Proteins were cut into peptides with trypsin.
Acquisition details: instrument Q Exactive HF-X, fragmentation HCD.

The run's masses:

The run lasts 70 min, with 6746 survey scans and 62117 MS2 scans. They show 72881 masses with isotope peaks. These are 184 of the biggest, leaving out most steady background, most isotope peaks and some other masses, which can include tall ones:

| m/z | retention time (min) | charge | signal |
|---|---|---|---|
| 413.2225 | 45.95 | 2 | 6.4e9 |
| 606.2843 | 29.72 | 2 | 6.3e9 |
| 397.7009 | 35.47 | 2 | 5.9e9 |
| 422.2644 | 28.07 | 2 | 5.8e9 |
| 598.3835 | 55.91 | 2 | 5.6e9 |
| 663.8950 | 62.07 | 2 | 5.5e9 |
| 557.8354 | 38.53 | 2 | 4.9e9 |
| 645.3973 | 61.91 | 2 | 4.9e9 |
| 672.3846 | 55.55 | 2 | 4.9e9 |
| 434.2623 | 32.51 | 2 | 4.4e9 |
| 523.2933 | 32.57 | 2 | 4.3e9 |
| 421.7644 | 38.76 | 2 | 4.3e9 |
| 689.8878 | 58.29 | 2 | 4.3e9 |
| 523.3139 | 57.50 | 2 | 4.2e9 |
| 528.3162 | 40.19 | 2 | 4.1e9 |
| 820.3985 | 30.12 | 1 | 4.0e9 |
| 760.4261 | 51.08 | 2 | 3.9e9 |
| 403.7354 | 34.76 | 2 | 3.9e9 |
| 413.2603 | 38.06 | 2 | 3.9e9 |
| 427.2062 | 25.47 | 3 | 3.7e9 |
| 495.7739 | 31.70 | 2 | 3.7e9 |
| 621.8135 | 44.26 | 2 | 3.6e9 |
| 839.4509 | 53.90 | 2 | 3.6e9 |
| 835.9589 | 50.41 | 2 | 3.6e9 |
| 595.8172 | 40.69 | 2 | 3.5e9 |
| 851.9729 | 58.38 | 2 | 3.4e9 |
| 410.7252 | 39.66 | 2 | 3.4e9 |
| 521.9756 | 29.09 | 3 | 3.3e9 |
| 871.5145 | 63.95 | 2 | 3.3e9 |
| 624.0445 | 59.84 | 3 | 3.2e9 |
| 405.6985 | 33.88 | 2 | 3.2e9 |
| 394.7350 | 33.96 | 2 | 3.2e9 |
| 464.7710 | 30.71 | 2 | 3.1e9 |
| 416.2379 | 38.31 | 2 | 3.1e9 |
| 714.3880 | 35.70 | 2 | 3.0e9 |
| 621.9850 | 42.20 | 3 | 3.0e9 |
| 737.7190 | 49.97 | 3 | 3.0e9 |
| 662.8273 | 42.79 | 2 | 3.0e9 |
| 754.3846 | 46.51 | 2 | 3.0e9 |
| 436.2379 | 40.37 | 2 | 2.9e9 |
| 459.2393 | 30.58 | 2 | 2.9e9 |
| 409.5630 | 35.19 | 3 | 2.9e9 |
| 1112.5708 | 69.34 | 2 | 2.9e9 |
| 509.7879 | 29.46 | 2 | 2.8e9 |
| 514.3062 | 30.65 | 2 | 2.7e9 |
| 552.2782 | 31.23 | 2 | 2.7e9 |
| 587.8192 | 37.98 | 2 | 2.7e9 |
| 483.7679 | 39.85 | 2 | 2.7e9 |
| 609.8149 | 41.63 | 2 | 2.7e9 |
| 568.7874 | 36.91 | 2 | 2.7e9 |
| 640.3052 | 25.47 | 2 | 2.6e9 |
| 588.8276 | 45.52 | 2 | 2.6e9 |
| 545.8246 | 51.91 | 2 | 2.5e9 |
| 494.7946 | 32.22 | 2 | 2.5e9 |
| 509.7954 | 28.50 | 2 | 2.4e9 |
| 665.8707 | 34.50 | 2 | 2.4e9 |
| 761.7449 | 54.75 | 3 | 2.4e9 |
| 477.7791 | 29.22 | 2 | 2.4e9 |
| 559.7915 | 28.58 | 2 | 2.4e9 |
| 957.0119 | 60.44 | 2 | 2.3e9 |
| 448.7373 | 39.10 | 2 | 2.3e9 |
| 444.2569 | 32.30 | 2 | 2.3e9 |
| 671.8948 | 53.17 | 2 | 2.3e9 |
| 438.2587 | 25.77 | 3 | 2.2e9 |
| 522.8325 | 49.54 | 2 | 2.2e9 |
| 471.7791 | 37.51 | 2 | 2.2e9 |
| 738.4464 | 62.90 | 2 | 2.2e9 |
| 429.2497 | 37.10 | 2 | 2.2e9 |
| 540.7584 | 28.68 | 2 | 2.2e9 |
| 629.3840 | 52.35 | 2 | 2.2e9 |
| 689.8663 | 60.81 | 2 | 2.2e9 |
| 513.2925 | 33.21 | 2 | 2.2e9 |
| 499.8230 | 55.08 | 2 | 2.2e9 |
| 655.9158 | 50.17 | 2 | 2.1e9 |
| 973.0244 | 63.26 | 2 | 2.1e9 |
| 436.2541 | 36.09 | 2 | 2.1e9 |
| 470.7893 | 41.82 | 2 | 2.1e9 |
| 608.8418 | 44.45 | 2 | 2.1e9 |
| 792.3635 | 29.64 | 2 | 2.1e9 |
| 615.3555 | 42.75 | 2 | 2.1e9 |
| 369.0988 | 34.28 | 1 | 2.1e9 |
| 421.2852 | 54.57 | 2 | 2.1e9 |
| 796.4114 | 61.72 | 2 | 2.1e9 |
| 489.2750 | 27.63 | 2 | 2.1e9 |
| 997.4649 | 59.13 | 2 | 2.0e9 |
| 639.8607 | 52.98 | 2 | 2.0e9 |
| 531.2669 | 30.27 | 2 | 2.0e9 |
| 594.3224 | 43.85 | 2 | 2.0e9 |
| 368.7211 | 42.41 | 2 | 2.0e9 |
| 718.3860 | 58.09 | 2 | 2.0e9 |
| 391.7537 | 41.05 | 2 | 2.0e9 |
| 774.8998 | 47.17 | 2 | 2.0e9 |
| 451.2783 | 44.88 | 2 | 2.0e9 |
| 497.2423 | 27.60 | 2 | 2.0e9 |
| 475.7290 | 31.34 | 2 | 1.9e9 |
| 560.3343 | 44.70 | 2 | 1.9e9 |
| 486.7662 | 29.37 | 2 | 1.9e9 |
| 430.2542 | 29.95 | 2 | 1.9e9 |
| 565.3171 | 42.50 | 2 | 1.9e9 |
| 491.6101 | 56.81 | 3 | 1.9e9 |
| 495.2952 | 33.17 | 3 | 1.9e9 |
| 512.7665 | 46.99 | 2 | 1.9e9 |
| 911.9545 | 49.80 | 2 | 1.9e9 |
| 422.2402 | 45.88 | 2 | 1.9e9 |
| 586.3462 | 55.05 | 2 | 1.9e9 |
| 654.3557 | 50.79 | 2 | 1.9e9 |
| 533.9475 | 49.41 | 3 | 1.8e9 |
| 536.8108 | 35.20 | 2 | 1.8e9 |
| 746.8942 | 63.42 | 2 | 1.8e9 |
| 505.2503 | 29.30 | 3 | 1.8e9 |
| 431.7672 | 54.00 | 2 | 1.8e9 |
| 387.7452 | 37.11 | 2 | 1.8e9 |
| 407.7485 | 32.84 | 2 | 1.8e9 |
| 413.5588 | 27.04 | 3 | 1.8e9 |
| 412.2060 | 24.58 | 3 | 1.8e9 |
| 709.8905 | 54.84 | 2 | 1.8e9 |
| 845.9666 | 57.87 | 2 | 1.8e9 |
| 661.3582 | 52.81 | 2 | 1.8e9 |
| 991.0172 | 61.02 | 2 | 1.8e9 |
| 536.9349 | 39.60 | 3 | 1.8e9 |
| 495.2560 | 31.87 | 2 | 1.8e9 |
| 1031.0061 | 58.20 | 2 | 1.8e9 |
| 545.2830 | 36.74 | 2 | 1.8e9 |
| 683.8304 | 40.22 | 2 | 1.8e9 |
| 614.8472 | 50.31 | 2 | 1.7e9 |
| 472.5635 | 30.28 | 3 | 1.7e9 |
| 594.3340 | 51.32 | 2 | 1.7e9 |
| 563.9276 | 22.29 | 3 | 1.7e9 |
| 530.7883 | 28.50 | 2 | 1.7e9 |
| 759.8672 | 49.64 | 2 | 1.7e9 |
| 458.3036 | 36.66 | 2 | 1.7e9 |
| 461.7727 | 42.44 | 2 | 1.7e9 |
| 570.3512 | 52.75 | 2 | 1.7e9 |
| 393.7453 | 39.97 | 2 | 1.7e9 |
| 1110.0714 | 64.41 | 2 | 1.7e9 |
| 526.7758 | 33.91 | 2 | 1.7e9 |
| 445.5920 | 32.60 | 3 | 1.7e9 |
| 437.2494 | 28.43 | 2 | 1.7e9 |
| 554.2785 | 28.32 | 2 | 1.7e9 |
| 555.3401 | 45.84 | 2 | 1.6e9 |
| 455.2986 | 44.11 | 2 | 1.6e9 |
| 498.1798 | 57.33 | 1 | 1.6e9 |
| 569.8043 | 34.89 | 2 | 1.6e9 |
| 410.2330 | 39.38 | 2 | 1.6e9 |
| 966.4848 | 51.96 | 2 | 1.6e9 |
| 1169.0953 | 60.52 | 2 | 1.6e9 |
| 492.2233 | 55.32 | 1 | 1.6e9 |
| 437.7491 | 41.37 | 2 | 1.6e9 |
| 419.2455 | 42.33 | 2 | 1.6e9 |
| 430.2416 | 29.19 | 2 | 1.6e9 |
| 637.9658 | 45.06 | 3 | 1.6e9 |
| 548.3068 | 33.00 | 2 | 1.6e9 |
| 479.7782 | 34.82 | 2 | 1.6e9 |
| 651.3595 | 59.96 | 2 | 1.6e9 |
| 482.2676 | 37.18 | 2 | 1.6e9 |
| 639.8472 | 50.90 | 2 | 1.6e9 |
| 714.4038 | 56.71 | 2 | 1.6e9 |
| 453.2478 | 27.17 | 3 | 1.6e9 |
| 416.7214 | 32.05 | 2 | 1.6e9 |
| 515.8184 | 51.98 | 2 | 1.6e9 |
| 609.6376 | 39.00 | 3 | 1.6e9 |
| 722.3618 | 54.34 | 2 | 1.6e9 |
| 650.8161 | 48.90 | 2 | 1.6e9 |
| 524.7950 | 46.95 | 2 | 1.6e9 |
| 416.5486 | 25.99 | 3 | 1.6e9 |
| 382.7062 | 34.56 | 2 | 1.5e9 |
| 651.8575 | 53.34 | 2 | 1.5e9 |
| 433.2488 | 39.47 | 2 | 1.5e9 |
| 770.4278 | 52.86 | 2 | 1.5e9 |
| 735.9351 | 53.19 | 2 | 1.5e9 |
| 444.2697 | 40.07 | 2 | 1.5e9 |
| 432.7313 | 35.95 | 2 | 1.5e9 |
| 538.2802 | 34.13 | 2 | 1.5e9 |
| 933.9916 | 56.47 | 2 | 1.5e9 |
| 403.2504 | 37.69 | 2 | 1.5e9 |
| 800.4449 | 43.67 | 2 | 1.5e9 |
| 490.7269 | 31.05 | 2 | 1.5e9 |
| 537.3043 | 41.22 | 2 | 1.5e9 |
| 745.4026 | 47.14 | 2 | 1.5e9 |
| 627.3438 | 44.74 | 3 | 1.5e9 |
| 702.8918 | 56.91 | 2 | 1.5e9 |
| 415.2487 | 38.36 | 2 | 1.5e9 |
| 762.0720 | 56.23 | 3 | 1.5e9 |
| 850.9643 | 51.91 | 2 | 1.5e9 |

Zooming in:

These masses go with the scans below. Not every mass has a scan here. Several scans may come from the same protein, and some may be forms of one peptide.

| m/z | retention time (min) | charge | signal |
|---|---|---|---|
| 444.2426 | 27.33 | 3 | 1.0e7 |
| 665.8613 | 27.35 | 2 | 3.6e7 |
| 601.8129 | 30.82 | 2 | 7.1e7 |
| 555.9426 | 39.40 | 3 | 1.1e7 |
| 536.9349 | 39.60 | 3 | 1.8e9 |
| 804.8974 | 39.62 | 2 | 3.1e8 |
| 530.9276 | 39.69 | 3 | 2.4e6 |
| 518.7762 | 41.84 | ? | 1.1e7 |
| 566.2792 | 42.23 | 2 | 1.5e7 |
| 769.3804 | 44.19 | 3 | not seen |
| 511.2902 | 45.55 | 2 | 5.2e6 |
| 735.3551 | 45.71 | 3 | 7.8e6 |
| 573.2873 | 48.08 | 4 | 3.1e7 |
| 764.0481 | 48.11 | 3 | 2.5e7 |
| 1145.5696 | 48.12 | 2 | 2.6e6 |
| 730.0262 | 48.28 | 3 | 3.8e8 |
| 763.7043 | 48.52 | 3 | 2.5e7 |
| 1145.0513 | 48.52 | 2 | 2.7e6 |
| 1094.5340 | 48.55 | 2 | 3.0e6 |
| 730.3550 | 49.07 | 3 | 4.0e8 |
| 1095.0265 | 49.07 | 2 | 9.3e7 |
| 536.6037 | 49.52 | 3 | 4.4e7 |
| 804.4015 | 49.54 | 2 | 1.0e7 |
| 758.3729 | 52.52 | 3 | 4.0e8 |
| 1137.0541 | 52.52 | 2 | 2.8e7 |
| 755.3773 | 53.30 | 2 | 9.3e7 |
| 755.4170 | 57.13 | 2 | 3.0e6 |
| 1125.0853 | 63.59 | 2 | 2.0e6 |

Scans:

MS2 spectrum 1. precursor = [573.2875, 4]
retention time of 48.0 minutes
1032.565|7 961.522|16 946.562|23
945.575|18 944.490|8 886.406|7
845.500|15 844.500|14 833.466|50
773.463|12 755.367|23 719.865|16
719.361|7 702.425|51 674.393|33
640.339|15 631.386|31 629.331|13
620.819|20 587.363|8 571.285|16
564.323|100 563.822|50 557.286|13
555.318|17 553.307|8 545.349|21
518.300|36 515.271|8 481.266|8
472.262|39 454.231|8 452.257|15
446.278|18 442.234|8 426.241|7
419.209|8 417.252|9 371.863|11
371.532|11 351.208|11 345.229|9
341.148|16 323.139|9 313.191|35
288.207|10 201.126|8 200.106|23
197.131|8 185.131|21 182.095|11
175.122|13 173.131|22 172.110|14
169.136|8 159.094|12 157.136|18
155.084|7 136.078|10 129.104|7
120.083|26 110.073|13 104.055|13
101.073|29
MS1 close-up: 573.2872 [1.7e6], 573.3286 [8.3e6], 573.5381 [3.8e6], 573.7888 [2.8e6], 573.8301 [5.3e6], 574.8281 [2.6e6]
Peak identities: 351.208 y3+ +GFK; 452.257 y4+ +T; 553.307 y5+ +T; 640.339 y6+ +S; 755.367 y7+ +D; 886.406 y8+ +M; 629.331 b11++; 129.104 y1-H2O+; 419.209 b4-NH3+; 571.285 b10-NH3++; 620.819 b11-NH3++; 101.073 a1+; 104.055 imm(M); 110.073 imm(H); 120.083 imm(F); 136.078 imm(Y)
Best match: QGIHPEYHPVVFMDSTTGFK, strong
Likely interfering peptide: LAQMAITELR (2+), giving 175.122 y1+; 185.131 b2+; 288.207 y2+; 313.191 b3+; 417.252 y3+; 515.271 b5+; 518.300 y4+; 631.386 y5+; 702.425 y6+; 833.466 y7+; 961.522 y8+; 1032.565 y9+

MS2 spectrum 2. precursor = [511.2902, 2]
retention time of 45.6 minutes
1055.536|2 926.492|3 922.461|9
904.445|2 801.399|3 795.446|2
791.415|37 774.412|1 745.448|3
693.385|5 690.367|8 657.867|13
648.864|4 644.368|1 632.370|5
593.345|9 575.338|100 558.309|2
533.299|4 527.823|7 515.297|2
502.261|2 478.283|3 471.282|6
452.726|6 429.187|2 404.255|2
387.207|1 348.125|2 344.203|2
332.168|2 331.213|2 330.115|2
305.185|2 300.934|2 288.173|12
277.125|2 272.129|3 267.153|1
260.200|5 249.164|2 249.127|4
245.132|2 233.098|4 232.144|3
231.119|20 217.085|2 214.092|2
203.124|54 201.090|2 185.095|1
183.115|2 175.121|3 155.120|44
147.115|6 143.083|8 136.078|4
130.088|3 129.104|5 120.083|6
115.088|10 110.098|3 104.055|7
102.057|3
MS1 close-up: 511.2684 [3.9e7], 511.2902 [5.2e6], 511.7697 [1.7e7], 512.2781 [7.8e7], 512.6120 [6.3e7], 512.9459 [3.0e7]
Peak identities: 147.115 y1+ +K; 305.185 y3+ +SA; 404.255 y4+ +V; 533.299 y5+ +E; 267.153 y5++; 632.370 y6+ +V; 745.448 y7+ +I; 277.125 b2+ +EF; 129.104 y1-H2O+; 130.088 y1-NH3+; 102.057 a1+; 249.127 a2+; 120.083 imm(F)
Best match: EFIVEVSAK, strong
Likely interfering peptide: VMTDPFVGR (2+), giving 175.121 y1+; 231.119 b2+; 232.144 y2+; 331.213 y3+; 332.168 b3+; 478.283 y4+; 575.338 y5+; 690.367 y6+; 791.415 y7+; 922.461 y8+

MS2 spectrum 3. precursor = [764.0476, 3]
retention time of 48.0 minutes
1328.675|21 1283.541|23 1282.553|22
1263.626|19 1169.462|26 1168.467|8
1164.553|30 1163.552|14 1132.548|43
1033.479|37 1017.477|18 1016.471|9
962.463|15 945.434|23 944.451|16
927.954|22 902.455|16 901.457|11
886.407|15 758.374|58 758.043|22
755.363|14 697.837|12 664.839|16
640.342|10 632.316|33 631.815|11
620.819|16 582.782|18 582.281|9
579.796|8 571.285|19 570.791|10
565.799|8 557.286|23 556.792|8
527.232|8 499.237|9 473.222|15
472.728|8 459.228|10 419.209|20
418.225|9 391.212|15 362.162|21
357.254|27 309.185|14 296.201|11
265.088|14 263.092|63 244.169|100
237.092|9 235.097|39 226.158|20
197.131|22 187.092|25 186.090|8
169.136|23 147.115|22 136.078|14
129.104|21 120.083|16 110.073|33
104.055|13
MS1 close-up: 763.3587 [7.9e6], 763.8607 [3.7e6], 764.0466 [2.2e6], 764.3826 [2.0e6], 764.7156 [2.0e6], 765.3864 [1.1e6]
The same neutral mass as scan 1, at another charge and at about the same time. The peaks in common include scan 1's y6+, y7+ and y8+.
Peak identities: 147.115 y1+ +K; 640.342 y6+; 755.363 y7+ +D; 886.407 y8+ +M; 1033.479 y9+ +F; 1132.548 y10+ +V; 1328.675 y12+ +PV; 664.839 y12++; 927.954 y16++; 186.090 b2+ +QG; 962.463 b8+; 579.796 b10++ +PV; 129.104 y1-H2O+; 418.225 b4-H2O+; 419.209 b4-NH3+; 944.451 b8-H2O+; 945.434 b8-NH3+; 472.728 b8-H2O++; 473.222 b8-NH3++; 570.791 b10-H2O++; 571.285 b10-NH3++; 620.819 b11-NH3++; 758.043 prec-H2O+++; 758.374 prec-NH3+++; 169.136 int(PV-CO); 197.131 int(PV); 296.201 int(PVV); 527.232 int(HPEY); 104.055 imm(M); 110.073 imm(H); 120.083 imm(F); 136.078 imm(Y)
Best match: QGIHPEYHPVVFMDSTTGFK, strong

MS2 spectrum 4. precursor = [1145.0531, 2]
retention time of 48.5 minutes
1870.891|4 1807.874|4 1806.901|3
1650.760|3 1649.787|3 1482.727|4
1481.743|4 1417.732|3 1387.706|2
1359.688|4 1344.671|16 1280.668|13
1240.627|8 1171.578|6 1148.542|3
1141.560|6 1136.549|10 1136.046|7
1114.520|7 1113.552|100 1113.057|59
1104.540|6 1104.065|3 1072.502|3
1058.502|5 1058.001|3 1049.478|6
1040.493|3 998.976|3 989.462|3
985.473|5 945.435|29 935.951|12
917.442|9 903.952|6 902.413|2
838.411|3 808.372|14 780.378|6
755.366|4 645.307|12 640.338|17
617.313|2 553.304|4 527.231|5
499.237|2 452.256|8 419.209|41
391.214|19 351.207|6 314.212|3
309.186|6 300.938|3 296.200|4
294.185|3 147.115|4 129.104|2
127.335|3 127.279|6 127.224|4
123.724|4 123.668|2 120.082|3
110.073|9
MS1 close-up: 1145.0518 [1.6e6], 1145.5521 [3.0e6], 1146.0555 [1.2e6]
Compared with scan 1, this peptide measures about 1.03 Da lighter. Recurring here: scan 1's y3+, y4+, y5+, y6+ and y7+.
Peak identities: 147.115 y1+ +K; 294.185 y2+ +F; 351.207 y3+ +G; 452.256 y4+ +T; 553.304 y5+ +T; 640.338 y6+ +S; 755.366 y7+ +D; 902.413 y8+ +M[+15.9949]; 1049.478 y9+ +F; 1148.542 y10+ +V; 1344.671 y12+ +PV; 1870.891 y16+; 935.951 y16++; 419.209 b4+; 645.307 b6+ +PE; 808.372 b7+ +Y; 945.435 b8+ +H; 1141.560 b10+ +PV; 1240.627 b11+ +V; 1387.706 b12+ +F; 129.104 y1-H2O+; 838.411 y8-CH4SO+; 985.473 y9-CH4SO+; 1280.668 y12-CH4SO+; 1417.732 y13-CH4SO+; 1806.901 y16-CH4SO+; 903.952 y16-CH4SO++; 499.237 b5-NH3+; 989.462 b18-H2O++; 391.214 a4+; 617.313 a6+; 780.378 a7+; 917.442 a8+; 1113.057 prec-CH4SO++; 1136.046 prec-H2O++; 296.200 int(PVV); 527.231 int(HPEY); 110.073 imm(H); 120.082 imm(F); 1113.552 prec-CH4SO++ isotope; 1136.549 prec-H2O++ isotope
Best match: [-17.0265]-QGIHPEYHPVVFM[+15.9949]DSTTGFK, very strong

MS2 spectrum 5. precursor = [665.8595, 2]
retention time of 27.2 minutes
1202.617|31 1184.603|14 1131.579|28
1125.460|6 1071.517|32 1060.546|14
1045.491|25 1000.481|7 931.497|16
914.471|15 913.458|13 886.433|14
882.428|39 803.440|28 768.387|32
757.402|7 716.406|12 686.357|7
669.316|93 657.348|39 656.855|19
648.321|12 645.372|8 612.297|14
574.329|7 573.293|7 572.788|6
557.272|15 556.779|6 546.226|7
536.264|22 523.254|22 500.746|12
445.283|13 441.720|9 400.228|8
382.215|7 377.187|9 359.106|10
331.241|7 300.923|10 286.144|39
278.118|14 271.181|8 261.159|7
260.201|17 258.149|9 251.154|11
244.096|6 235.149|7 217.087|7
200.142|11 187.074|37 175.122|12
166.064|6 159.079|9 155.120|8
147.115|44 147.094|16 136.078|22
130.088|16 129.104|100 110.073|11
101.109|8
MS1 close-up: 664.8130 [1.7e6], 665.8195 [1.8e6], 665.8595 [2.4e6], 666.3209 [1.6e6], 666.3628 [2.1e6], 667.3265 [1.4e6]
Peak identities: 147.115 y1+ +K; 260.201 y2+ +L; 331.241 y3+ +A; 445.283 y4+ +N; 574.329 y5+ +E; 645.372 y6+ +A; 716.406 y7+ +A; 803.440 y8+ +S; 931.497 y9+ +Q; 1060.546 y10+ +E; 1131.579 y11+ +A; 1202.617 y12+ +A; 200.142 b2+ +KA; 271.181 b3+ +A; 400.228 b4+ +E; 686.357 b7+ +QSA; 757.402 b8+ +A; 886.433 b9+ +E; 1000.481 b10+ +N; 500.746 b10++; 1071.517 b11+ +A; 536.264 b11++; 1184.603 b12+ +L; 129.104 y1-H2O+; 130.088 y1-NH3+; 914.471 y9-NH3+; 382.215 b4-H2O+; 101.109 a1+; 656.855 prec-H2O++; 657.348 prec-NH3++; 159.079 int(SA); 244.096 int(EN)
Best match: KAAEQSAAENALK, very strong
Likely interfering peptide: GEVYNVGGHNER (2+), giving 175.122 y1+; 187.074 b2+; 286.144 b3+; 612.297 y5+; 669.316 y6+; 768.387 y7+; 882.428 y8+; 1045.491 y9+

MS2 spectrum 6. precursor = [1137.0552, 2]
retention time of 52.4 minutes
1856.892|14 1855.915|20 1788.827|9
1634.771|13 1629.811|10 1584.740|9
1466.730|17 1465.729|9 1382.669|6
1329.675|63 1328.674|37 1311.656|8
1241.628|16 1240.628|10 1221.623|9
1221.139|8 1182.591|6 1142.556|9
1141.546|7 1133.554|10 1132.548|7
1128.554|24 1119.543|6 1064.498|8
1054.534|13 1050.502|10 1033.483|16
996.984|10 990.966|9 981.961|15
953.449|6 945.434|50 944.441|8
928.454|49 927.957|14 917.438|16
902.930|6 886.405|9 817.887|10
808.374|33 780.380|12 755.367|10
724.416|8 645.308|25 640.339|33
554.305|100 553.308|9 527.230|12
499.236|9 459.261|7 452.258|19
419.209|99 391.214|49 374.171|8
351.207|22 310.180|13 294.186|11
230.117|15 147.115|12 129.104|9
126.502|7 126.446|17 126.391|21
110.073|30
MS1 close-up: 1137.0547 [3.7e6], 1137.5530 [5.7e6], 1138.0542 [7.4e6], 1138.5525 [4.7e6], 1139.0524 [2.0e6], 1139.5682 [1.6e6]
Compared with scan 4, the neutral mass is about 16.00 Da lighter. The peaks in common include that scan's b11+, y1+, y2+, y3+, y4+, y5+, y6+ and y7+. Moved by the same mass, divided by the ion's charge: scan 4's y8+ to 886.405, y9+ to 1033.483, y10+ to 1132.548, y12+ to 1328.674, y16++ to 927.957.
Peak identities: 147.115 y1+ +K; 294.186 y2+ +F; 351.207 y3+ +G; 452.258 y4+ +T; 553.308 y5+ +T; 640.339 y6+ +S; 755.367 y7+ +D; 886.405 y8+ +M; 1033.483 y9+ +F; 1132.548 y10+ +V; 1328.674 y12+ +PV; 1465.729 y13+ +H; 927.957 y16++ +PEY; 419.209 b4+; 645.308 b6+ +PE; 808.374 b7+ +Y; 945.434 b8+ +H; 1240.628 b11+ +PVV; 129.104 y1-H2O+; 1311.656 y12-NH3+; 499.236 b5-NH3+; 953.449 b17-NH3++; 391.214 a4+; 780.380 a7+; 917.438 a8+; 527.230 int(HPEY); 110.073 imm(H)
Best match: [-17.0265]-QGIHPEYHPVVFMDSTTGFK, very strong

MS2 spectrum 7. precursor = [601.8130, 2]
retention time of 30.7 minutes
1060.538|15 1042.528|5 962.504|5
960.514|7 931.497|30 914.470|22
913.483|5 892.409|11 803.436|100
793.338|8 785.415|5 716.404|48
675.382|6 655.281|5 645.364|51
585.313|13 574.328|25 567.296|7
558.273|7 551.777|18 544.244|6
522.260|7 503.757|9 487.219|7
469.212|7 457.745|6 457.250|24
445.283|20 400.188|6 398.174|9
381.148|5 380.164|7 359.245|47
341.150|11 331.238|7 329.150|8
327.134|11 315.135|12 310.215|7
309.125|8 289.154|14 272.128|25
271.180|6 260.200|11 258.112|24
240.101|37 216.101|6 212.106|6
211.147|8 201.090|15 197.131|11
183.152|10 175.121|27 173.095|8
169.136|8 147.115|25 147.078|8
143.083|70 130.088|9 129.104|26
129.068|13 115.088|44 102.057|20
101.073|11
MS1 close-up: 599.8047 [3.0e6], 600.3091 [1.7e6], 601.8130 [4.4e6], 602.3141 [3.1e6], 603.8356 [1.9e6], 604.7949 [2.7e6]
Against scan 5, the neutral mass is about 128.09 Da lighter. Recurring here: scan 5's y3+, y4+, y5+, y6+, y7+, y8+, y9+ and y10+. Shifted by that mass: scan 5's b3+ to 143.083 (b2+ here), b4+ to 272.128 (b3+ here).
Peak identities: 147.115 y1+ +K; 260.200 y2+ +L; 331.238 y3+ +A; 445.283 y4+ +N; 574.328 y5+ +E; 645.364 y6+ +A; 716.404 y7+ +A; 803.436 y8+ +S; 931.497 y9+ +Q; 1060.538 y10+ +E; 143.083 b2+ +AA; 272.128 b3+ +E; 400.188 b4+ +Q; 487.219 b5+ +S; 129.104 y1-H2O+; 130.088 y1-NH3+; 913.483 y9-H2O+; 914.470 y9-NH3+; 457.250 y9-H2O++; 1042.528 y10-H2O+; 522.260 y10-NH3++; 469.212 b5-H2O+; 115.088 a2+; 173.095 int(AE-CO); 201.090 int(AE); 216.101 int(QS); 240.101 int(EQ-H2O); 258.112 int(EQ); 315.135 int(AEN); 329.150 int(AEQ); 101.073 imm(Q); 102.057 imm(E)
Best match: AAEQSAAENALK, very strong

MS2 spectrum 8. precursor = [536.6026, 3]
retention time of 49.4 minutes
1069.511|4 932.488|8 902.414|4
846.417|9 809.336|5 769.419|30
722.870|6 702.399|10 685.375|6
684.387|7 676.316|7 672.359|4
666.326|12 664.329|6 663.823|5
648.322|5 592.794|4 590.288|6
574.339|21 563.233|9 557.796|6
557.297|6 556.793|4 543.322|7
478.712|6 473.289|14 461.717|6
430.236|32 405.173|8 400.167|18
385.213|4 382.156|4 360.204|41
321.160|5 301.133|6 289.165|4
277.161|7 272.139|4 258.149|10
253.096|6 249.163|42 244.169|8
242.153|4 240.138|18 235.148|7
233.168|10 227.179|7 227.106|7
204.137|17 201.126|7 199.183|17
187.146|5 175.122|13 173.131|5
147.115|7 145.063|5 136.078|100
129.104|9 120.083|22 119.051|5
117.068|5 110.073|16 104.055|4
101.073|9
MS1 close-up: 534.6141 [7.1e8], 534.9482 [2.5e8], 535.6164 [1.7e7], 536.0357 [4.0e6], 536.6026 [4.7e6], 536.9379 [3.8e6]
Peak identities: 147.115 y1+ +K; 204.137 y2+ +G; 430.236 y4+ +PE; 543.322 y5+ +L; 672.359 y6+ +E; 769.419 y7+ +P; 385.213 y7++; 932.488 y8+ +Y; 592.794 y10++ +DH; 666.326 y11++ +F; 722.870 y12++ +L; 277.161 b2+ +YL; 676.316 b5+ +FDH; 129.104 y1-H2O+; 249.163 a2+; 648.322 a5+; 227.106 int(PE); 253.096 int(DH); 301.133 int(HY); 400.167 int(FDH); 563.233 int(FDHY); 110.073 imm(H); 120.083 imm(F); 136.078 imm(Y)
Best match: YLFDHYPELPEGK, very strong

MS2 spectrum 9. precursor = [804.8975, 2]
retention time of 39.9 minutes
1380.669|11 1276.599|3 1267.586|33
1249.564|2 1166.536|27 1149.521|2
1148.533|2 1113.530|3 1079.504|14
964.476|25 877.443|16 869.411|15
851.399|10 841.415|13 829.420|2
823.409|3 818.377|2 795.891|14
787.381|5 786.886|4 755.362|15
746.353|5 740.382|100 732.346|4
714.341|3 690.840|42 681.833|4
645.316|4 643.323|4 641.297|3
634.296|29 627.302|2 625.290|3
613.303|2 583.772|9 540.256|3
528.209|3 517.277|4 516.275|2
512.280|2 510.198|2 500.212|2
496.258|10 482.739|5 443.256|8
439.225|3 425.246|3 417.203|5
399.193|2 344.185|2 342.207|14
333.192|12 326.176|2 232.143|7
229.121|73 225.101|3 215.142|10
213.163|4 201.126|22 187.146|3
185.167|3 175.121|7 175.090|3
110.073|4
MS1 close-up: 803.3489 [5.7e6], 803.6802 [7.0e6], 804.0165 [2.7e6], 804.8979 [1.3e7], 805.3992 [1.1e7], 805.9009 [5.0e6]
Peak identities: 175.121 y1+ +R; 232.143 y2+ +G; 333.192 y3+ +T; 496.258 y4+ +Y; 643.323 y5+ +F; 740.382 y6+ +P; 877.443 y7+ +H; 439.225 y7++; 964.476 y8+ +S; 482.739 y8++; 1079.504 y9+ +D; 540.256 y9++; 1166.536 y10+ +S; 583.772 y10++; 1267.586 y11+ +T; 634.296 y11++; 1380.669 y12+ +I; 690.840 y12++; 755.362 y13++ +E; 229.121 b2+ +VE; 342.207 b3+ +I; 443.256 b4+ +T; 645.316 b6+ +SD; 732.346 b7+ +S; 869.411 b8+ +H; 1113.530 b10+ +PF; 1276.599 b11+ +Y; 1148.533 y10-H2O+; 1249.564 y11-H2O+; 625.290 y11-H2O++; 681.833 y12-H2O++; 746.353 y13-H2O++; 425.246 b4-H2O+; 512.280 b5-H2O+; 627.302 b6-H2O+; 714.341 b7-H2O+; 851.399 b8-H2O+; 201.126 a2+; 841.415 a8+; 795.891 prec-H2O++; 187.146 int(IT-CO); 215.142 int(IT); 225.101 int(SH); 326.176 int(EIT-H2O); 344.185 int(EIT); 417.203 int(ITSD); 110.073 imm(H)
Best match: VEITSDSHPFYTGR, very strong

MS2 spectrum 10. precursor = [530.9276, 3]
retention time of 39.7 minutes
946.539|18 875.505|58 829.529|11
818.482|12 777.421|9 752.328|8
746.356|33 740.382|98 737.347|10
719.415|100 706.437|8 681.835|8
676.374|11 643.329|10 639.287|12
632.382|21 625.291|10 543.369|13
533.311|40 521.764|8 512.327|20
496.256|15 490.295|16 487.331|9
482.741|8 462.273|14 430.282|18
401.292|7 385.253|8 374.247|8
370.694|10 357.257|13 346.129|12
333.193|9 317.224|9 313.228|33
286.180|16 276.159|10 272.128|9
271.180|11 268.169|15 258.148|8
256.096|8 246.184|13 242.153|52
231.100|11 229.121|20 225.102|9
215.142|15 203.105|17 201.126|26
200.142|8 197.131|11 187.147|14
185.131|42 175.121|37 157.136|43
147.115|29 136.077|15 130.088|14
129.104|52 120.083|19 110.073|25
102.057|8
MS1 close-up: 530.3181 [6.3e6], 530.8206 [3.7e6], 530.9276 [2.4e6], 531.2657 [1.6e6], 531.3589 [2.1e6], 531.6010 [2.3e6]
Peak identities: 175.121 y1+ +R; 333.193 y3+ +TG; 496.256 y4+ +Y; 643.329 y5+ +F; 740.382 y6+ +P; 370.694 y6++; 482.741 y8++ +SH; 625.291 y11++ +TSD[-18.0106]; 681.835 y12++ +I; 746.356 y13++ +E; 229.121 b2+ +VE; 737.347 y13-H2O++; 201.126 a2+; 102.057 imm(E); 110.073 imm(H); 120.083 imm(F); 136.077 imm(Y)
Best match: VEITSD[-18.0106]SHPFYTGR, very weak / VEIT[-18.0106]SDSHPFYTGR, very weak / VEITS[-18.0106]DSHPFYTGR, very weak
Localization is not certain.

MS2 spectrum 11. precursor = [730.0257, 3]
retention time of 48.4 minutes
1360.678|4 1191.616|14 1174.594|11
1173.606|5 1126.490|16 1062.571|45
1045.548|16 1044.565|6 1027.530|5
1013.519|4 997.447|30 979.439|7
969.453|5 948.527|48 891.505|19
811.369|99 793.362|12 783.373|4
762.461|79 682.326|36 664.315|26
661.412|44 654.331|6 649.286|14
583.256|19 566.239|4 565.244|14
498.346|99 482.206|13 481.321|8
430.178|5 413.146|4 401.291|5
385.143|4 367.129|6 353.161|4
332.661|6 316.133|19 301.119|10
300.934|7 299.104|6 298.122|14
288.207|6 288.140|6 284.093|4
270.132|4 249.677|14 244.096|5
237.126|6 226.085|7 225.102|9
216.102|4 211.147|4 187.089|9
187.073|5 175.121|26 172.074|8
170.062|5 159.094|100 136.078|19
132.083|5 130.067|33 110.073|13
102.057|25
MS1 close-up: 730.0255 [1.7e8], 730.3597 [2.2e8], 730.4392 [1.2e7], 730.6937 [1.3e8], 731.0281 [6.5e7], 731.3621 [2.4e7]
Peak identities: 175.121 y1+ +R; 288.207 y2+ +I; 401.291 y3+ +L; 498.346 y4+ +P; 249.677 y4++; 661.412 y5+ +Y; 762.461 y6+ +T; 891.505 y7+ +E; 948.527 y8+ +G; 1062.571 y9+ +N; 1191.616 y10+ +E; 225.102 b2+ +HS; 353.161 b3+ +Q; 482.206 b4+ +E; 583.256 b5+ +T; 682.326 b6+ +V; 811.369 b7+ +E; 997.447 b8+ +W; 1126.490 b9+ +E; 649.286 b11++ +NG; 481.321 y4-NH3+; 1044.565 y9-H2O+; 1045.548 y9-NH3+; 1173.606 y10-H2O+; 1174.594 y10-NH3+; 1360.678 y11-NH3+; 565.244 b5-H2O+; 664.315 b6-H2O+; 332.661 b6-H2O++; 793.362 b7-H2O+; 979.439 b8-H2O+; 654.331 a6+; 783.373 a7+; 969.453 a8+; 172.074 int(NG); 187.073 int(GE); 211.147 int(PL); 216.102 int(SQ); 226.085 int(EN-H2O); 244.096 int(EN); 288.140 int(EW-CO); 298.122 int(EW-H2O); 301.119 int(ENG); 316.133 int(EW); 430.178 int(WEN); 102.057 imm(E); 110.073 imm(H); 136.078 imm(Y); 159.094 imm(W)
Best match: HSQETVEWENGETYPLIR, very strong

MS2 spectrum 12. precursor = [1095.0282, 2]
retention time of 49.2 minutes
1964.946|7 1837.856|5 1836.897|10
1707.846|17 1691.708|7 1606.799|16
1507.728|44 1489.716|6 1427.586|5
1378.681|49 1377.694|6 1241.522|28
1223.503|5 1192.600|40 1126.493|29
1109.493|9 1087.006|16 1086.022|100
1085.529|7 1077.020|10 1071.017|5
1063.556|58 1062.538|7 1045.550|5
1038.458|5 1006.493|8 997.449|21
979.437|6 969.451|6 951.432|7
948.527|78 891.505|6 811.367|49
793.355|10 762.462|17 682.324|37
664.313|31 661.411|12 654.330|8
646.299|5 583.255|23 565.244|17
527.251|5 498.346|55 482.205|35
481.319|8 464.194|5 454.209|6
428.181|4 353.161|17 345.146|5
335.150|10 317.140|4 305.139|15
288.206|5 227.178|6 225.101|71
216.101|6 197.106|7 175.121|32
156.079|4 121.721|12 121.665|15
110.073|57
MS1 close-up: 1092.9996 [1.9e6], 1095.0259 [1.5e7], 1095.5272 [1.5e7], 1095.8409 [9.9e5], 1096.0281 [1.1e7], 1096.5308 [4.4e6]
Peak identities: 175.121 y1+ +R; 288.206 y2+ +I; 498.346 y4+ +PL; 661.411 y5+ +Y; 762.462 y6+ +T; 891.505 y7+ +Q[+0.9840]; 948.527 y8+ +G; 1063.556 y9+ +D; 1192.600 y10+ +E; 1378.681 y11+ +W; 1507.728 y12+ +E; 1606.799 y13+ +V; 1707.846 y14+ +T; 1836.897 y15+ +E; 1964.946 y16+ +Q; 225.101 b2+ +HS; 353.161 b3+ +Q; 482.205 b4+ +E; 583.255 b5+ +T; 682.324 b6+ +V; 811.367 b7+ +E; 997.449 b8+ +W; 1126.493 b9+ +E; 1241.522 b10+ +D; 1427.586 b12+ +GQ[+0.9840]; 1691.708 b14+ +TY; 951.432 b16++ +PL; 481.319 y4-NH3+; 1045.550 y9-H2O+; 1489.716 y12-H2O+; 335.150 b3-H2O+; 464.194 b4-H2O+; 565.244 b5-H2O+; 664.313 b6-H2O+; 793.355 b7-H2O+; 979.437 b8-H2O+; 1223.503 b10-H2O+; 197.106 a2+; 454.209 a4+; 654.330 a6+; 969.451 a8+; 1086.022 prec-H2O++; 216.101 int(SQ); 227.178 int(LI); 345.146 int(SQE); 110.073 imm(H)
Best match: HSQETVEWEDGQ[+0.9840]TYPLIR, strong

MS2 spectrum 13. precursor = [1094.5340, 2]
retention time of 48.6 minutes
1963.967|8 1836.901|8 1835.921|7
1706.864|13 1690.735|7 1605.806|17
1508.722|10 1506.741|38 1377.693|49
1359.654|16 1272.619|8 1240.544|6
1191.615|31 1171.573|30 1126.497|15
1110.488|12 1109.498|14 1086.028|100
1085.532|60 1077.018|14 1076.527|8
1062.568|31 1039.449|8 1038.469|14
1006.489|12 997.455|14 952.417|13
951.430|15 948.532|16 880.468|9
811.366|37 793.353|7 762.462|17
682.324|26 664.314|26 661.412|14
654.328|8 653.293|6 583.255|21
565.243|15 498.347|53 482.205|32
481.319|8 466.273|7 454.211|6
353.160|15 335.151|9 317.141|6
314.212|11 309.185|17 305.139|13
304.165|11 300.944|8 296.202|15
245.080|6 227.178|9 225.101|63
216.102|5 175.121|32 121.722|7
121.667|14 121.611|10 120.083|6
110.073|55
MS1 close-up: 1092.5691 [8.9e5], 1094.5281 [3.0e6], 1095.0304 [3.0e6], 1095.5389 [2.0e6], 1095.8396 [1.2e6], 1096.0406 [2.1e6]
The same neutral mass as scan 11, in a different charge state and at about the same time. The peaks in common include that scan's b9+, y1+, y4+, y5+, y6+, y8+, y9+ and y10+.
Peak identities: 175.121 y1+ +R; 498.347 y4+ +PLI; 661.412 y5+ +Y; 762.462 y6+ +T; 948.532 y8+ +GE; 1062.568 y9+ +N; 1191.615 y10+ +E; 1377.693 y11+ +W; 1506.741 y12+ +E; 1605.806 y13+ +V; 1706.864 y14+ +T; 1835.921 y15+ +E; 1963.967 y16+ +Q; 225.101 b2+ +HS; 353.160 b3+ +Q; 482.205 b4+ +E; 583.255 b5+ +T; 682.324 b6+ +V; 811.366 b7+ +E; 997.455 b8+ +W; 1126.497 b9+ +E; 1240.544 b10+ +N; 1690.735 b14+; 481.319 y4-NH3+; 335.151 b3-H2O+; 565.243 b5-H2O+; 664.314 b6-H2O+; 793.353 b7-H2O+; 454.211 a4+; 654.328 a6+; 1085.532 prec-H2O++; 1086.028 prec-NH3++; 216.102 int(SQ); 227.178 int(LI); 110.073 imm(H)
Best match: HSQETVEWENGETYPLIR, very strong

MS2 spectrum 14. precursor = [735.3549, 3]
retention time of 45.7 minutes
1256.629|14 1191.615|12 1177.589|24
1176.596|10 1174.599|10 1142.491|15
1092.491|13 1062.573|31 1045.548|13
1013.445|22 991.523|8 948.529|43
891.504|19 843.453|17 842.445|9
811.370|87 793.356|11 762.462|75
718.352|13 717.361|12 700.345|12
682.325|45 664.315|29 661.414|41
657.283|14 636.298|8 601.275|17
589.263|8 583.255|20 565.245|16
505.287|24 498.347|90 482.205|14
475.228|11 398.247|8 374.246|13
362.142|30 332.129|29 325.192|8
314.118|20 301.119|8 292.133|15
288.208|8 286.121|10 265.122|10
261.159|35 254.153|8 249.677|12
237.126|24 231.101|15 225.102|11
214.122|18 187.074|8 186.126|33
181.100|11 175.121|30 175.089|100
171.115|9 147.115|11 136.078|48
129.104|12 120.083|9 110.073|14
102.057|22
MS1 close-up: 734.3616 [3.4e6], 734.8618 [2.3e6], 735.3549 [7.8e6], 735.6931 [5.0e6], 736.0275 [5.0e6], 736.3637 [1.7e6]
Against scan 11, the neutral mass is about 15.99 Da heavier. Recurring here: scan 11's y4+, y4++, y5+, y6+, y7+, y8+, y9+ and y10+. Moved by the same mass, divided by the ion's charge: that scan's b8+ to 1013.445, b9+ to 1142.491, b11++ to 657.283.
Peak identities: 175.121 y1+ +R; 288.208 y2+ +I; 498.347 y4+ +PL; 249.677 y4++; 661.414 y5+ +Y; 762.462 y6+ +T; 891.504 y7+ +E; 948.529 y8+ +G; 1062.573 y9+ +N; 1191.615 y10+ +E; 225.102 b2+ +HS; 482.205 b4+ +QE; 583.255 b5+ +T; 292.133 b5++; 682.325 b6+ +V; 811.370 b7+ +E; 1013.445 b8+ +W[+15.9949]; 1142.491 b9+ +E; 657.283 b11++ +NG; 1045.548 y9-NH3+; 1174.599 y10-NH3+; 565.245 b5-H2O+; 664.315 b6-H2O+; 793.356 b7-H2O+; 187.074 int(GE); 231.101 int(ET); 237.126 int(TY-CO); 265.122 int(TY); 301.119 int(ENG); 314.118 int(EW[+15.9949]-H2O); 332.129 int(EW[+15.9949]); 102.057 imm(E); 110.073 imm(H); 136.078 imm(Y)
Best match: HSQETVEW[+15.9949]ENGETYPLIR, strong

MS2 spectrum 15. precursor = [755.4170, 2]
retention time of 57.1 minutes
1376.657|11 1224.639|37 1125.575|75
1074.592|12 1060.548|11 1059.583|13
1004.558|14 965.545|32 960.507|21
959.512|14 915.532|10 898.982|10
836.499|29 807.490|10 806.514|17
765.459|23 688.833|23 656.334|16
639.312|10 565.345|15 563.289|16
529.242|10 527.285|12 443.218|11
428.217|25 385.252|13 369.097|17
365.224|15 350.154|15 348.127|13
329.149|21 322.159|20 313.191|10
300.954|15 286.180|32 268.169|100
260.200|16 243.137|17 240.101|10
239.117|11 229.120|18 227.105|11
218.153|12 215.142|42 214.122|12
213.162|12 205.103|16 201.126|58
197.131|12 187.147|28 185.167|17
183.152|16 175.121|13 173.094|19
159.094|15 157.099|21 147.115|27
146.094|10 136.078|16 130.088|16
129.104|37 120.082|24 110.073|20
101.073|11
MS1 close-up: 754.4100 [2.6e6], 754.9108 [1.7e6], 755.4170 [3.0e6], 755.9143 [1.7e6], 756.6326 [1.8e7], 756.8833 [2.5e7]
Peak identities: 147.115 y1+ +K; 218.153 y2+ +A; 365.224 y3+ +F; 565.345 y5+ +SL; 765.459 y7+ +SL; 836.499 y8+ +A; 965.545 y9+ +E; 1125.575 y10+ +C[+57.0215]; 563.289 y10++; 1224.639 y11+ +V; 173.094 b2+ +AT; 286.180 b3+ +I; 385.252 b4+ +V; 129.104 y1-H2O+; 130.088 y1-NH3+; 201.126 y2-NH3+; 268.169 b3-H2O+; 185.167 int(IV-CO); 187.147 int(TI-CO); 197.131 int(TI-H2O); 213.162 int(IV); 215.142 int(TI); 120.082 imm(F)
Best match: ATIVC[+57.0215]EASLSLFAK, very strong

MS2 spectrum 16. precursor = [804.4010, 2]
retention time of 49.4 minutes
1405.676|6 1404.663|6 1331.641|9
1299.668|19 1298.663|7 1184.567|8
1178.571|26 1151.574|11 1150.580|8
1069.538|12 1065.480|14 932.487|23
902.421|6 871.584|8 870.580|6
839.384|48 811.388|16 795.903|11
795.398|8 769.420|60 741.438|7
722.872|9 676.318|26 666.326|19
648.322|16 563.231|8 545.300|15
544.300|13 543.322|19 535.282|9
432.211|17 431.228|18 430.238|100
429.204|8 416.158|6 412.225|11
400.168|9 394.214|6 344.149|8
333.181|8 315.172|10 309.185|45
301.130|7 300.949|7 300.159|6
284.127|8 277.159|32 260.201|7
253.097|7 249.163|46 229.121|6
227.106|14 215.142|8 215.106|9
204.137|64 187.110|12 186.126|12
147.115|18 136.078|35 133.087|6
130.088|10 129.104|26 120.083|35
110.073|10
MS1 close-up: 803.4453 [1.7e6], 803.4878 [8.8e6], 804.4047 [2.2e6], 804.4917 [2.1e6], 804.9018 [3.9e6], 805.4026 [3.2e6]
Same neutral mass as scan 8, at another charge and at about the same time. Recurring here: scan 8's y1+, y2+, y4+, y5+, y7+, y8+, y11++ and y12++.
Peak identities: 147.115 y1+ +K; 204.137 y2+ +G; 333.181 y3+ +E; 430.238 y4+ +P; 543.322 y5+ +L; 769.420 y7+ +PE; 932.487 y8+ +Y; 1069.538 y9+ +H; 535.282 y9++; 1184.567 y10+ +D; 1331.641 y11+ +F; 666.326 y11++; 722.872 y12++ +L; 277.159 b2+ +YL; 676.318 b5+ +FDH; 839.384 b6+ +Y; 1065.480 b8+ +PE; 1178.571 b9+ +L; 1404.663 b11+ +PE; 129.104 y1-H2O+; 130.088 y1-NH3+; 186.126 y2-H2O+; 187.110 y2-NH3+; 315.172 y3-H2O+; 412.225 y4-H2O+; 249.163 a2+; 648.322 a5+; 811.388 a6+; 1150.580 a9+; 795.398 prec-H2O++; 227.106 int(PE); 253.097 int(DH); 284.127 int(PEG); 400.168 int(FDH); 563.231 int(FDHY); 110.073 imm(H); 120.083 imm(F); 136.078 imm(Y); 795.903 prec-H2O++ isotope; 1405.676 b11+ isotope
Best match: YLFDHYPELPEGK, very strong

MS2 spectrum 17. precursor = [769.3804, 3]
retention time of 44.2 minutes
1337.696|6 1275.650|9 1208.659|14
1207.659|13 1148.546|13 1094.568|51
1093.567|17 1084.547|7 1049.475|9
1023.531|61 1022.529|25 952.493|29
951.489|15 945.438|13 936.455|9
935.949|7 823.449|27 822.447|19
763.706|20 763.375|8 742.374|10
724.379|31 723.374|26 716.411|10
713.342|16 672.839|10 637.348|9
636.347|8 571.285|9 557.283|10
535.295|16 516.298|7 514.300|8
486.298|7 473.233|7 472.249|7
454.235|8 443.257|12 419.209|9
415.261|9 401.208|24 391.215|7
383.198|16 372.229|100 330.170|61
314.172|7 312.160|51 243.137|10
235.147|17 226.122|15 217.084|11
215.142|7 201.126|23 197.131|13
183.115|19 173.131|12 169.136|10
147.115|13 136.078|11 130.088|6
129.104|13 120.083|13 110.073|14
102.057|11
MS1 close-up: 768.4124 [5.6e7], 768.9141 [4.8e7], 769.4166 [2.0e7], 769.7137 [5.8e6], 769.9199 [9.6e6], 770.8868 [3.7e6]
Compared with scan 3, the neutral mass is about 16.00 Da heavier. The peaks in common include that scan's y1+. Moved by the same mass, divided by the ion's charge: that scan's y9+ to 1049.475, y10+ to 1148.546, y12++ to 672.839, y16++ to 935.949.
Peak identities: 147.115 y1+ +K; 1049.475 y9+; 1148.546 y10+ +V; 672.839 y12++ +PV; 935.949 y16++; 129.104 y1-H2O+; 130.088 y1-NH3+; 535.295 y5-H2O+; 312.160 y6-NH3++; 1084.547 y10-CH4SO+; 419.209 b4-NH3+; 945.438 b8-NH3+; 571.285 b10-NH3++; 763.375 prec-H2O+++; 763.706 prec-NH3+++; 102.057 imm(E); 110.073 imm(H); 120.083 imm(F); 136.078 imm(Y); 936.455 y16++ isotope
Best match: QGIHPEYHPVVFM[+15.9949]DSTTGFK, strong
Likely interfering peptide: LSELAAEVSTYPQK (2+), giving 201.126 b2+; 330.170 b3+; 372.229 y3+; 443.257 b4+; 636.347 y5+; 723.374 y6+; 822.447 y7+; 951.489 y8+; 1022.529 y9+; 1093.567 y10+

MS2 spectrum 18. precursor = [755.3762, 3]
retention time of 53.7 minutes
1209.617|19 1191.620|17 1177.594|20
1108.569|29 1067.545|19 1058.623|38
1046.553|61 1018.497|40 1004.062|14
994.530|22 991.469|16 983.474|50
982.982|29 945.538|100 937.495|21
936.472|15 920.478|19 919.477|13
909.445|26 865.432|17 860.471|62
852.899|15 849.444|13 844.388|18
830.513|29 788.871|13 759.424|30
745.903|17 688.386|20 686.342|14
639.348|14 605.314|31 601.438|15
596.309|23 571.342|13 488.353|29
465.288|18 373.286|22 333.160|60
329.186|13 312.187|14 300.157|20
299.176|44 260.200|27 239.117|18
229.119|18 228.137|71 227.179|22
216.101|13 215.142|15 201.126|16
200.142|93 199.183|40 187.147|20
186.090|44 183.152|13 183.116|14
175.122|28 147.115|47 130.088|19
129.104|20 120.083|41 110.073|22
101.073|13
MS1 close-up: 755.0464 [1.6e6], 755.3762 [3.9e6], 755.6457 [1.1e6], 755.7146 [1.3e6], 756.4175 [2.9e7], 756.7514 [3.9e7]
Peak identities: 175.122 y1+ +R; 991.469 y8+; 788.871 y13++; 852.899 y14++ +Q; 909.445 y15++ +L; 982.982 y16++ +F; 1018.497 y17++ +A; 228.137 b2+ +NL; 299.176 b3+ +A; 844.388 y14-NH3++; 200.142 a2+; 101.073 imm(Q); 110.073 imm(H); 120.083 imm(F)
Best match: NLAFLQEAFTHSSYVNEHR picked at isotope +1, strong

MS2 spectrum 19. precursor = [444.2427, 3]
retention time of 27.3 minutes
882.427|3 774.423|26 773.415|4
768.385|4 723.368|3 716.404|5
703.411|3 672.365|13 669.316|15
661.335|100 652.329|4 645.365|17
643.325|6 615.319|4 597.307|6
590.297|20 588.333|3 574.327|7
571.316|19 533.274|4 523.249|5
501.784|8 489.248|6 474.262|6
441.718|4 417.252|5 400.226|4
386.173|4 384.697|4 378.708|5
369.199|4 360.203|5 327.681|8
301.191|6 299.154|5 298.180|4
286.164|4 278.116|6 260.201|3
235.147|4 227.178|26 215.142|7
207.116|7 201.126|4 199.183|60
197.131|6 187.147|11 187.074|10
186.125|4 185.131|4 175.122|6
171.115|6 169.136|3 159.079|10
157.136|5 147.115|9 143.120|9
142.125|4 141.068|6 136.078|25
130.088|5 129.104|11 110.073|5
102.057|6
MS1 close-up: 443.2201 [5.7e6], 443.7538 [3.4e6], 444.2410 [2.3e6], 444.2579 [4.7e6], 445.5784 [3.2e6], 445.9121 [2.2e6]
Same neutral mass as scan 5, at another charge and at about the same time. The peaks in common include scan 5's b4+, y1+, y2+, y5+, y6+ and y7+.
Peak identities: 147.115 y1+ +K; 260.201 y2+ +L; 574.327 y5+ +ENA; 645.365 y6+ +A; 716.404 y7+ +A; 400.226 b4+; 615.319 b6+ +QS; 129.104 y1-H2O+; 130.088 y1-NH3+; 597.307 b6-H2O+; 299.154 b6-H2O++; 102.057 imm(E)
Best match: KAAEQSAAENALK, strong
Likely interfering peptide: LTTPPTEK (2+), giving 215.142 b2+; 474.262 y4+; 571.316 y5+; 672.365 y6+; 773.415 y7+

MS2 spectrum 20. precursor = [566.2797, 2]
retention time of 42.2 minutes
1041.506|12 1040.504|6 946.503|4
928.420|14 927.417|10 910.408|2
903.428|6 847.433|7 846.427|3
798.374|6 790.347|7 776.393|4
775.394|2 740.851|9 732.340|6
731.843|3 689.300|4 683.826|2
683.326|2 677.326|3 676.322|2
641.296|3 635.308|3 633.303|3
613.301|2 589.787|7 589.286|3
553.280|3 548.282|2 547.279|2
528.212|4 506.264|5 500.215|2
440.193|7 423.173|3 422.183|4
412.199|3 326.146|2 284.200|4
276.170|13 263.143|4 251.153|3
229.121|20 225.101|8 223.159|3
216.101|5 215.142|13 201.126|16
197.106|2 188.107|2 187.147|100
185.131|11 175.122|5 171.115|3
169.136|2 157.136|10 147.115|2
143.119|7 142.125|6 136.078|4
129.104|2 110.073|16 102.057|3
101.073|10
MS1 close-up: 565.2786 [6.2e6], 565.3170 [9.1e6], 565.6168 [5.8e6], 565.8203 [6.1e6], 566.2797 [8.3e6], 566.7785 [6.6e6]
Against scan 9, this peptide measures about 477.24 Da lighter. Recurring here: that scan's b2+. Shifted by that mass: that scan's y6+ to 263.143 (y2+ here), y10+ to 689.300 (y6+ here), y11+ to 790.347 (y7+ here), y12+ to 903.428 (y8+ here).
Peak identities: 263.143 y2+ +PF; 689.300 y6+; 790.347 y7+ +T; 903.428 y8+ +I; 229.121 b2+ +VE; 201.126 a2+; 102.057 imm(E); 110.073 imm(H)
Best match: VEITSDSHPF, moderate

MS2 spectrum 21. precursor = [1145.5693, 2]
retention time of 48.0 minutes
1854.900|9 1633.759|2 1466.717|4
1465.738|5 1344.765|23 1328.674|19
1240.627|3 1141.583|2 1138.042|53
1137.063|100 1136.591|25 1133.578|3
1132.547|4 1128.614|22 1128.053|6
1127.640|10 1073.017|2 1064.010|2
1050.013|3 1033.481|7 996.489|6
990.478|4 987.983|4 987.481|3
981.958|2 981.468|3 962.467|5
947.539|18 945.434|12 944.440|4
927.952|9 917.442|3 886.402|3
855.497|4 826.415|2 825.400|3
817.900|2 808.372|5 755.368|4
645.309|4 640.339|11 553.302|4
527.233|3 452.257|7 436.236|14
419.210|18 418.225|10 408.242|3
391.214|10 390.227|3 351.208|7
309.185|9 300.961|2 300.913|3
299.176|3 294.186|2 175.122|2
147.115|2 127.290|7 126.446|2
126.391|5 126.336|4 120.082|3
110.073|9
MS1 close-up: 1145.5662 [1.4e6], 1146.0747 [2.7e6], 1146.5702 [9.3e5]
Same neutral mass as scan 3, at another charge and at about the same time. Shared peaks include scan 3's y1+, y6+, y7+, y8+, y9+, y10+, y12+ and y16++.
Peak identities: 147.115 y1+ +K; 294.186 y2+ +F; 351.208 y3+ +G; 452.257 y4+ +T; 553.302 y5+ +T; 640.339 y6+ +S; 755.368 y7+ +D; 886.402 y8+ +M; 1033.481 y9+ +F; 1132.547 y10+ +V; 1328.674 y12+ +PV; 1465.738 y13+ +H; 1854.900 y16+ +PEY; 927.952 y16++; 996.489 y17++ +H; 299.176 b3+ +QGI; 436.236 b4+ +H; 825.400 b7+ +PEY; 962.467 b8+ +H; 987.481 y17-H2O++; 1073.017 y19-NH3++; 418.225 b4-H2O+; 419.210 b4-NH3+; 645.309 b6-NH3+; 808.372 b7-NH3+; 945.434 b8-NH3+; 1240.627 b11-NH3+; 1633.759 b14-NH3+; 1064.010 b19-NH3++; 408.242 a4+; 1137.063 prec-NH3++; 527.233 int(HPEY); 110.073 imm(H); 120.082 imm(F); 987.983 y17-H2O++ isotope
Best match: QGIHPEYHPVVFMDSTTGFK, very strong

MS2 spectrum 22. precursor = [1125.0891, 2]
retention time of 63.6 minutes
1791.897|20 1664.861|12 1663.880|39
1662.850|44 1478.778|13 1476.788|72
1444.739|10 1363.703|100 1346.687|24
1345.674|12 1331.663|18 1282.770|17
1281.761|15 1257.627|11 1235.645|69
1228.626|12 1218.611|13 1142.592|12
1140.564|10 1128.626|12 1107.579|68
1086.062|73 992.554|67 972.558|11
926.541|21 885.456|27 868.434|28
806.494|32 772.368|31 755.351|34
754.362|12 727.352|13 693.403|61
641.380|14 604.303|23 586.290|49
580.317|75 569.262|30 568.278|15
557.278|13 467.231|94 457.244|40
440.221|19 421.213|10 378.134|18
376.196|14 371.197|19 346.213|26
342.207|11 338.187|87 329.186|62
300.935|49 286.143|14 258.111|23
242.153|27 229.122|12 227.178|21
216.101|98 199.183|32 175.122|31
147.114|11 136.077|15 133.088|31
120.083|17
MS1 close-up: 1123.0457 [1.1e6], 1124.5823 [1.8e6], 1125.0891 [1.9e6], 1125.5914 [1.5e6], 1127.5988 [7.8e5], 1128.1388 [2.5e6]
Peak identities: 175.122 y1+ +R; 338.187 y2+ +Y; 467.231 y3+ +E; 580.317 y4+ +I; 693.403 y5+ +I; 806.494 y6+ +I; 992.554 y8+ +GE; 1107.579 y9+ +D; 1235.645 y10+ +Q; 1363.703 y11+ +Q; 1476.788 y12+ +L; 1791.897 y14+ +EW; 216.101 b2+ +TN; 329.186 b3+ +L; 457.244 b4+ +Q; 586.290 b5+ +E; 772.368 b6+ +W; 885.456 b7+ +L; 1218.611 y10-NH3+; 1346.687 y11-NH3+; 440.221 b4-NH3+; 568.278 b5-H2O+; 569.262 b5-NH3+; 754.362 b6-H2O+; 755.351 b6-NH3+; 868.434 b7-NH3+; 199.183 int(II-CO); 227.178 int(II); 242.153 int(LQ); 258.111 int(QE); 371.197 int(LQE); 557.278 int(LQEW); 136.077 imm(Y)
Best match: TNLQEWLQQDGEIIIEYR picked at isotope +1, very strong

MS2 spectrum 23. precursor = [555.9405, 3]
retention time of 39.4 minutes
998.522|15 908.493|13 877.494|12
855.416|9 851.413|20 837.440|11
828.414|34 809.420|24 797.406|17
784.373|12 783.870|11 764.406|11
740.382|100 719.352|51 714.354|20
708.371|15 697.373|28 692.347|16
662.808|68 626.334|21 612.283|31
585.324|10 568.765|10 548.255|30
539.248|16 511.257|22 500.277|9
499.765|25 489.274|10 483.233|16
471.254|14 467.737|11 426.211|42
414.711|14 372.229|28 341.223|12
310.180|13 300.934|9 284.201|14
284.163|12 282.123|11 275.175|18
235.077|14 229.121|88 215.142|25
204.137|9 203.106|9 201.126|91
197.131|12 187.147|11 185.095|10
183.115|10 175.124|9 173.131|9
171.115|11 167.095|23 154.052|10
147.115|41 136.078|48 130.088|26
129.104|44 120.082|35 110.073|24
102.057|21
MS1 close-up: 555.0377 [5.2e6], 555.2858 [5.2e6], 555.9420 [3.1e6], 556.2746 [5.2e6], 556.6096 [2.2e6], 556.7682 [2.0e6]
Against scan 9, this peptide measures about 57.02 Da heavier. The peaks in common include scan 9's b2+, y1+ and y6+. Moved by the same mass, divided by the ion's charge: that scan's y7++ to 467.737, y8++ to 511.257, y9++ to 568.765, y10++ to 612.283, y11++ to 662.808.
Peak identities: 175.124 y1+ +R; 740.382 y6+; 467.737 y7++ +H[+57.0215]; 511.257 y8++ +S; 568.765 y9++ +D; 612.283 y10++ +S; 662.808 y11++ +T; 719.352 y12++ +I; 783.870 y13++ +E; 229.121 b2+ +VE; 201.126 a2+; 187.147 int(IT-CO); 197.131 int(IT-H2O); 215.142 int(IT); 282.123 int(SH[+57.0215]); 102.057 imm(E); 110.073 imm(H); 120.082 imm(F); 136.078 imm(Y); 784.373 y13++ isotope
Best match: VEITSDSH[+57.0215]PFYTGR, moderate

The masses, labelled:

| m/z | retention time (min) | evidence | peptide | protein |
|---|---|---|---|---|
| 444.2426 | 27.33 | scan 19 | KAAEQSAAENALK | rnc |
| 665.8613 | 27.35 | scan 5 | KAAEQSAAENALK | rnc |
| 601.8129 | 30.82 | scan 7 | AAEQSAAENALK | rnc |
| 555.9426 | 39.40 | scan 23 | VEITSDSH[+57.0215]PFYTGR (uncertain) | rpmE2, if the peptide is right |
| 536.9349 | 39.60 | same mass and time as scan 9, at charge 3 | VEITSDSHPFYTGR | rpmE2 |
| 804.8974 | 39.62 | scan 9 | VEITSDSHPFYTGR | rpmE2 |
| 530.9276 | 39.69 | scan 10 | VEITSD[-18.0106]SHPFYTGR (site uncertain) | rpmE2 |
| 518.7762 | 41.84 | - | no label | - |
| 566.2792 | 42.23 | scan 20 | VEITSDSHPF (uncertain) | rpmE2, if the peptide is right |
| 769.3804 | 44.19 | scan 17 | QGIHPEYHPVVFM[+15.9949]DSTTGFK | rpmE2 |
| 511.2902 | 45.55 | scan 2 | EFIVEVSAK | rnc |
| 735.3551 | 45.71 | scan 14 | HSQETVEW[+15.9949]ENGETYPLIR | rpmE2 |
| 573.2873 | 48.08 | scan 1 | QGIHPEYHPVVFMDSTTGFK | rpmE2 |
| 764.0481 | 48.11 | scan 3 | QGIHPEYHPVVFMDSTTGFK | rpmE2 |
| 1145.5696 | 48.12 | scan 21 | QGIHPEYHPVVFMDSTTGFK | rpmE2 |
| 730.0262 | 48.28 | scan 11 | HSQETVEWENGETYPLIR | rpmE2 |
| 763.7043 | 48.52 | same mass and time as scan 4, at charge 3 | [-17.0265]-QGIHPEYHPVVFM[+15.9949]DSTTGFK | rpmE2 |
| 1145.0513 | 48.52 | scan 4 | [-17.0265]-QGIHPEYHPVVFM[+15.9949]DSTTGFK | rpmE2 |
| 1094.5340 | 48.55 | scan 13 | HSQETVEWENGETYPLIR | rpmE2 |
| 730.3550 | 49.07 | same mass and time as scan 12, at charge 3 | HSQETVEWEDGQ[+0.9840]TYPLIR | a variant or close relative of rpmE2 |
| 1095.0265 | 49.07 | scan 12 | HSQETVEWEDGQ[+0.9840]TYPLIR | a variant or close relative of rpmE2 |
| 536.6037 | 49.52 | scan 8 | YLFDHYPELPEGK | rnc |
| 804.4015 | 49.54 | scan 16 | YLFDHYPELPEGK | rnc |
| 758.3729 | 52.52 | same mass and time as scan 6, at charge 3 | [-17.0265]-QGIHPEYHPVVFMDSTTGFK | rpmE2 |
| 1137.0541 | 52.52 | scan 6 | [-17.0265]-QGIHPEYHPVVFMDSTTGFK | rpmE2 |
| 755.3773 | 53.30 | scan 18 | NLAFLQEAFTHSSYVNEHR picked at isotope +1 | rnc |
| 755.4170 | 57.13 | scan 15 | ATIVC[+57.0215]EASLSLFAK | rnc |
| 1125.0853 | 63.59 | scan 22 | TNLQEWLQQDGEIIIEYR picked at isotope +1 | rnc |

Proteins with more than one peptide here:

- Scans 1, 3, 4, 6, 9, 10, 11, 12, 13, 14, 17 and 21: 4 peptides of Large ribosomal subunit protein bL31B (rpmE2, A0A2R7ZVL2) or of its close relatives. Scans 20 and 23 may belong here too.
- Scans 2, 5, 7, 8, 15, 16, 18, 19 and 22: 7 peptides of Ribonuclease 3 (rnc, A0A2R8A0L4). These scans cover residues 19-37, 62-74, 80-93, 164-181, 193-201 and 214-226 of its 231 residues.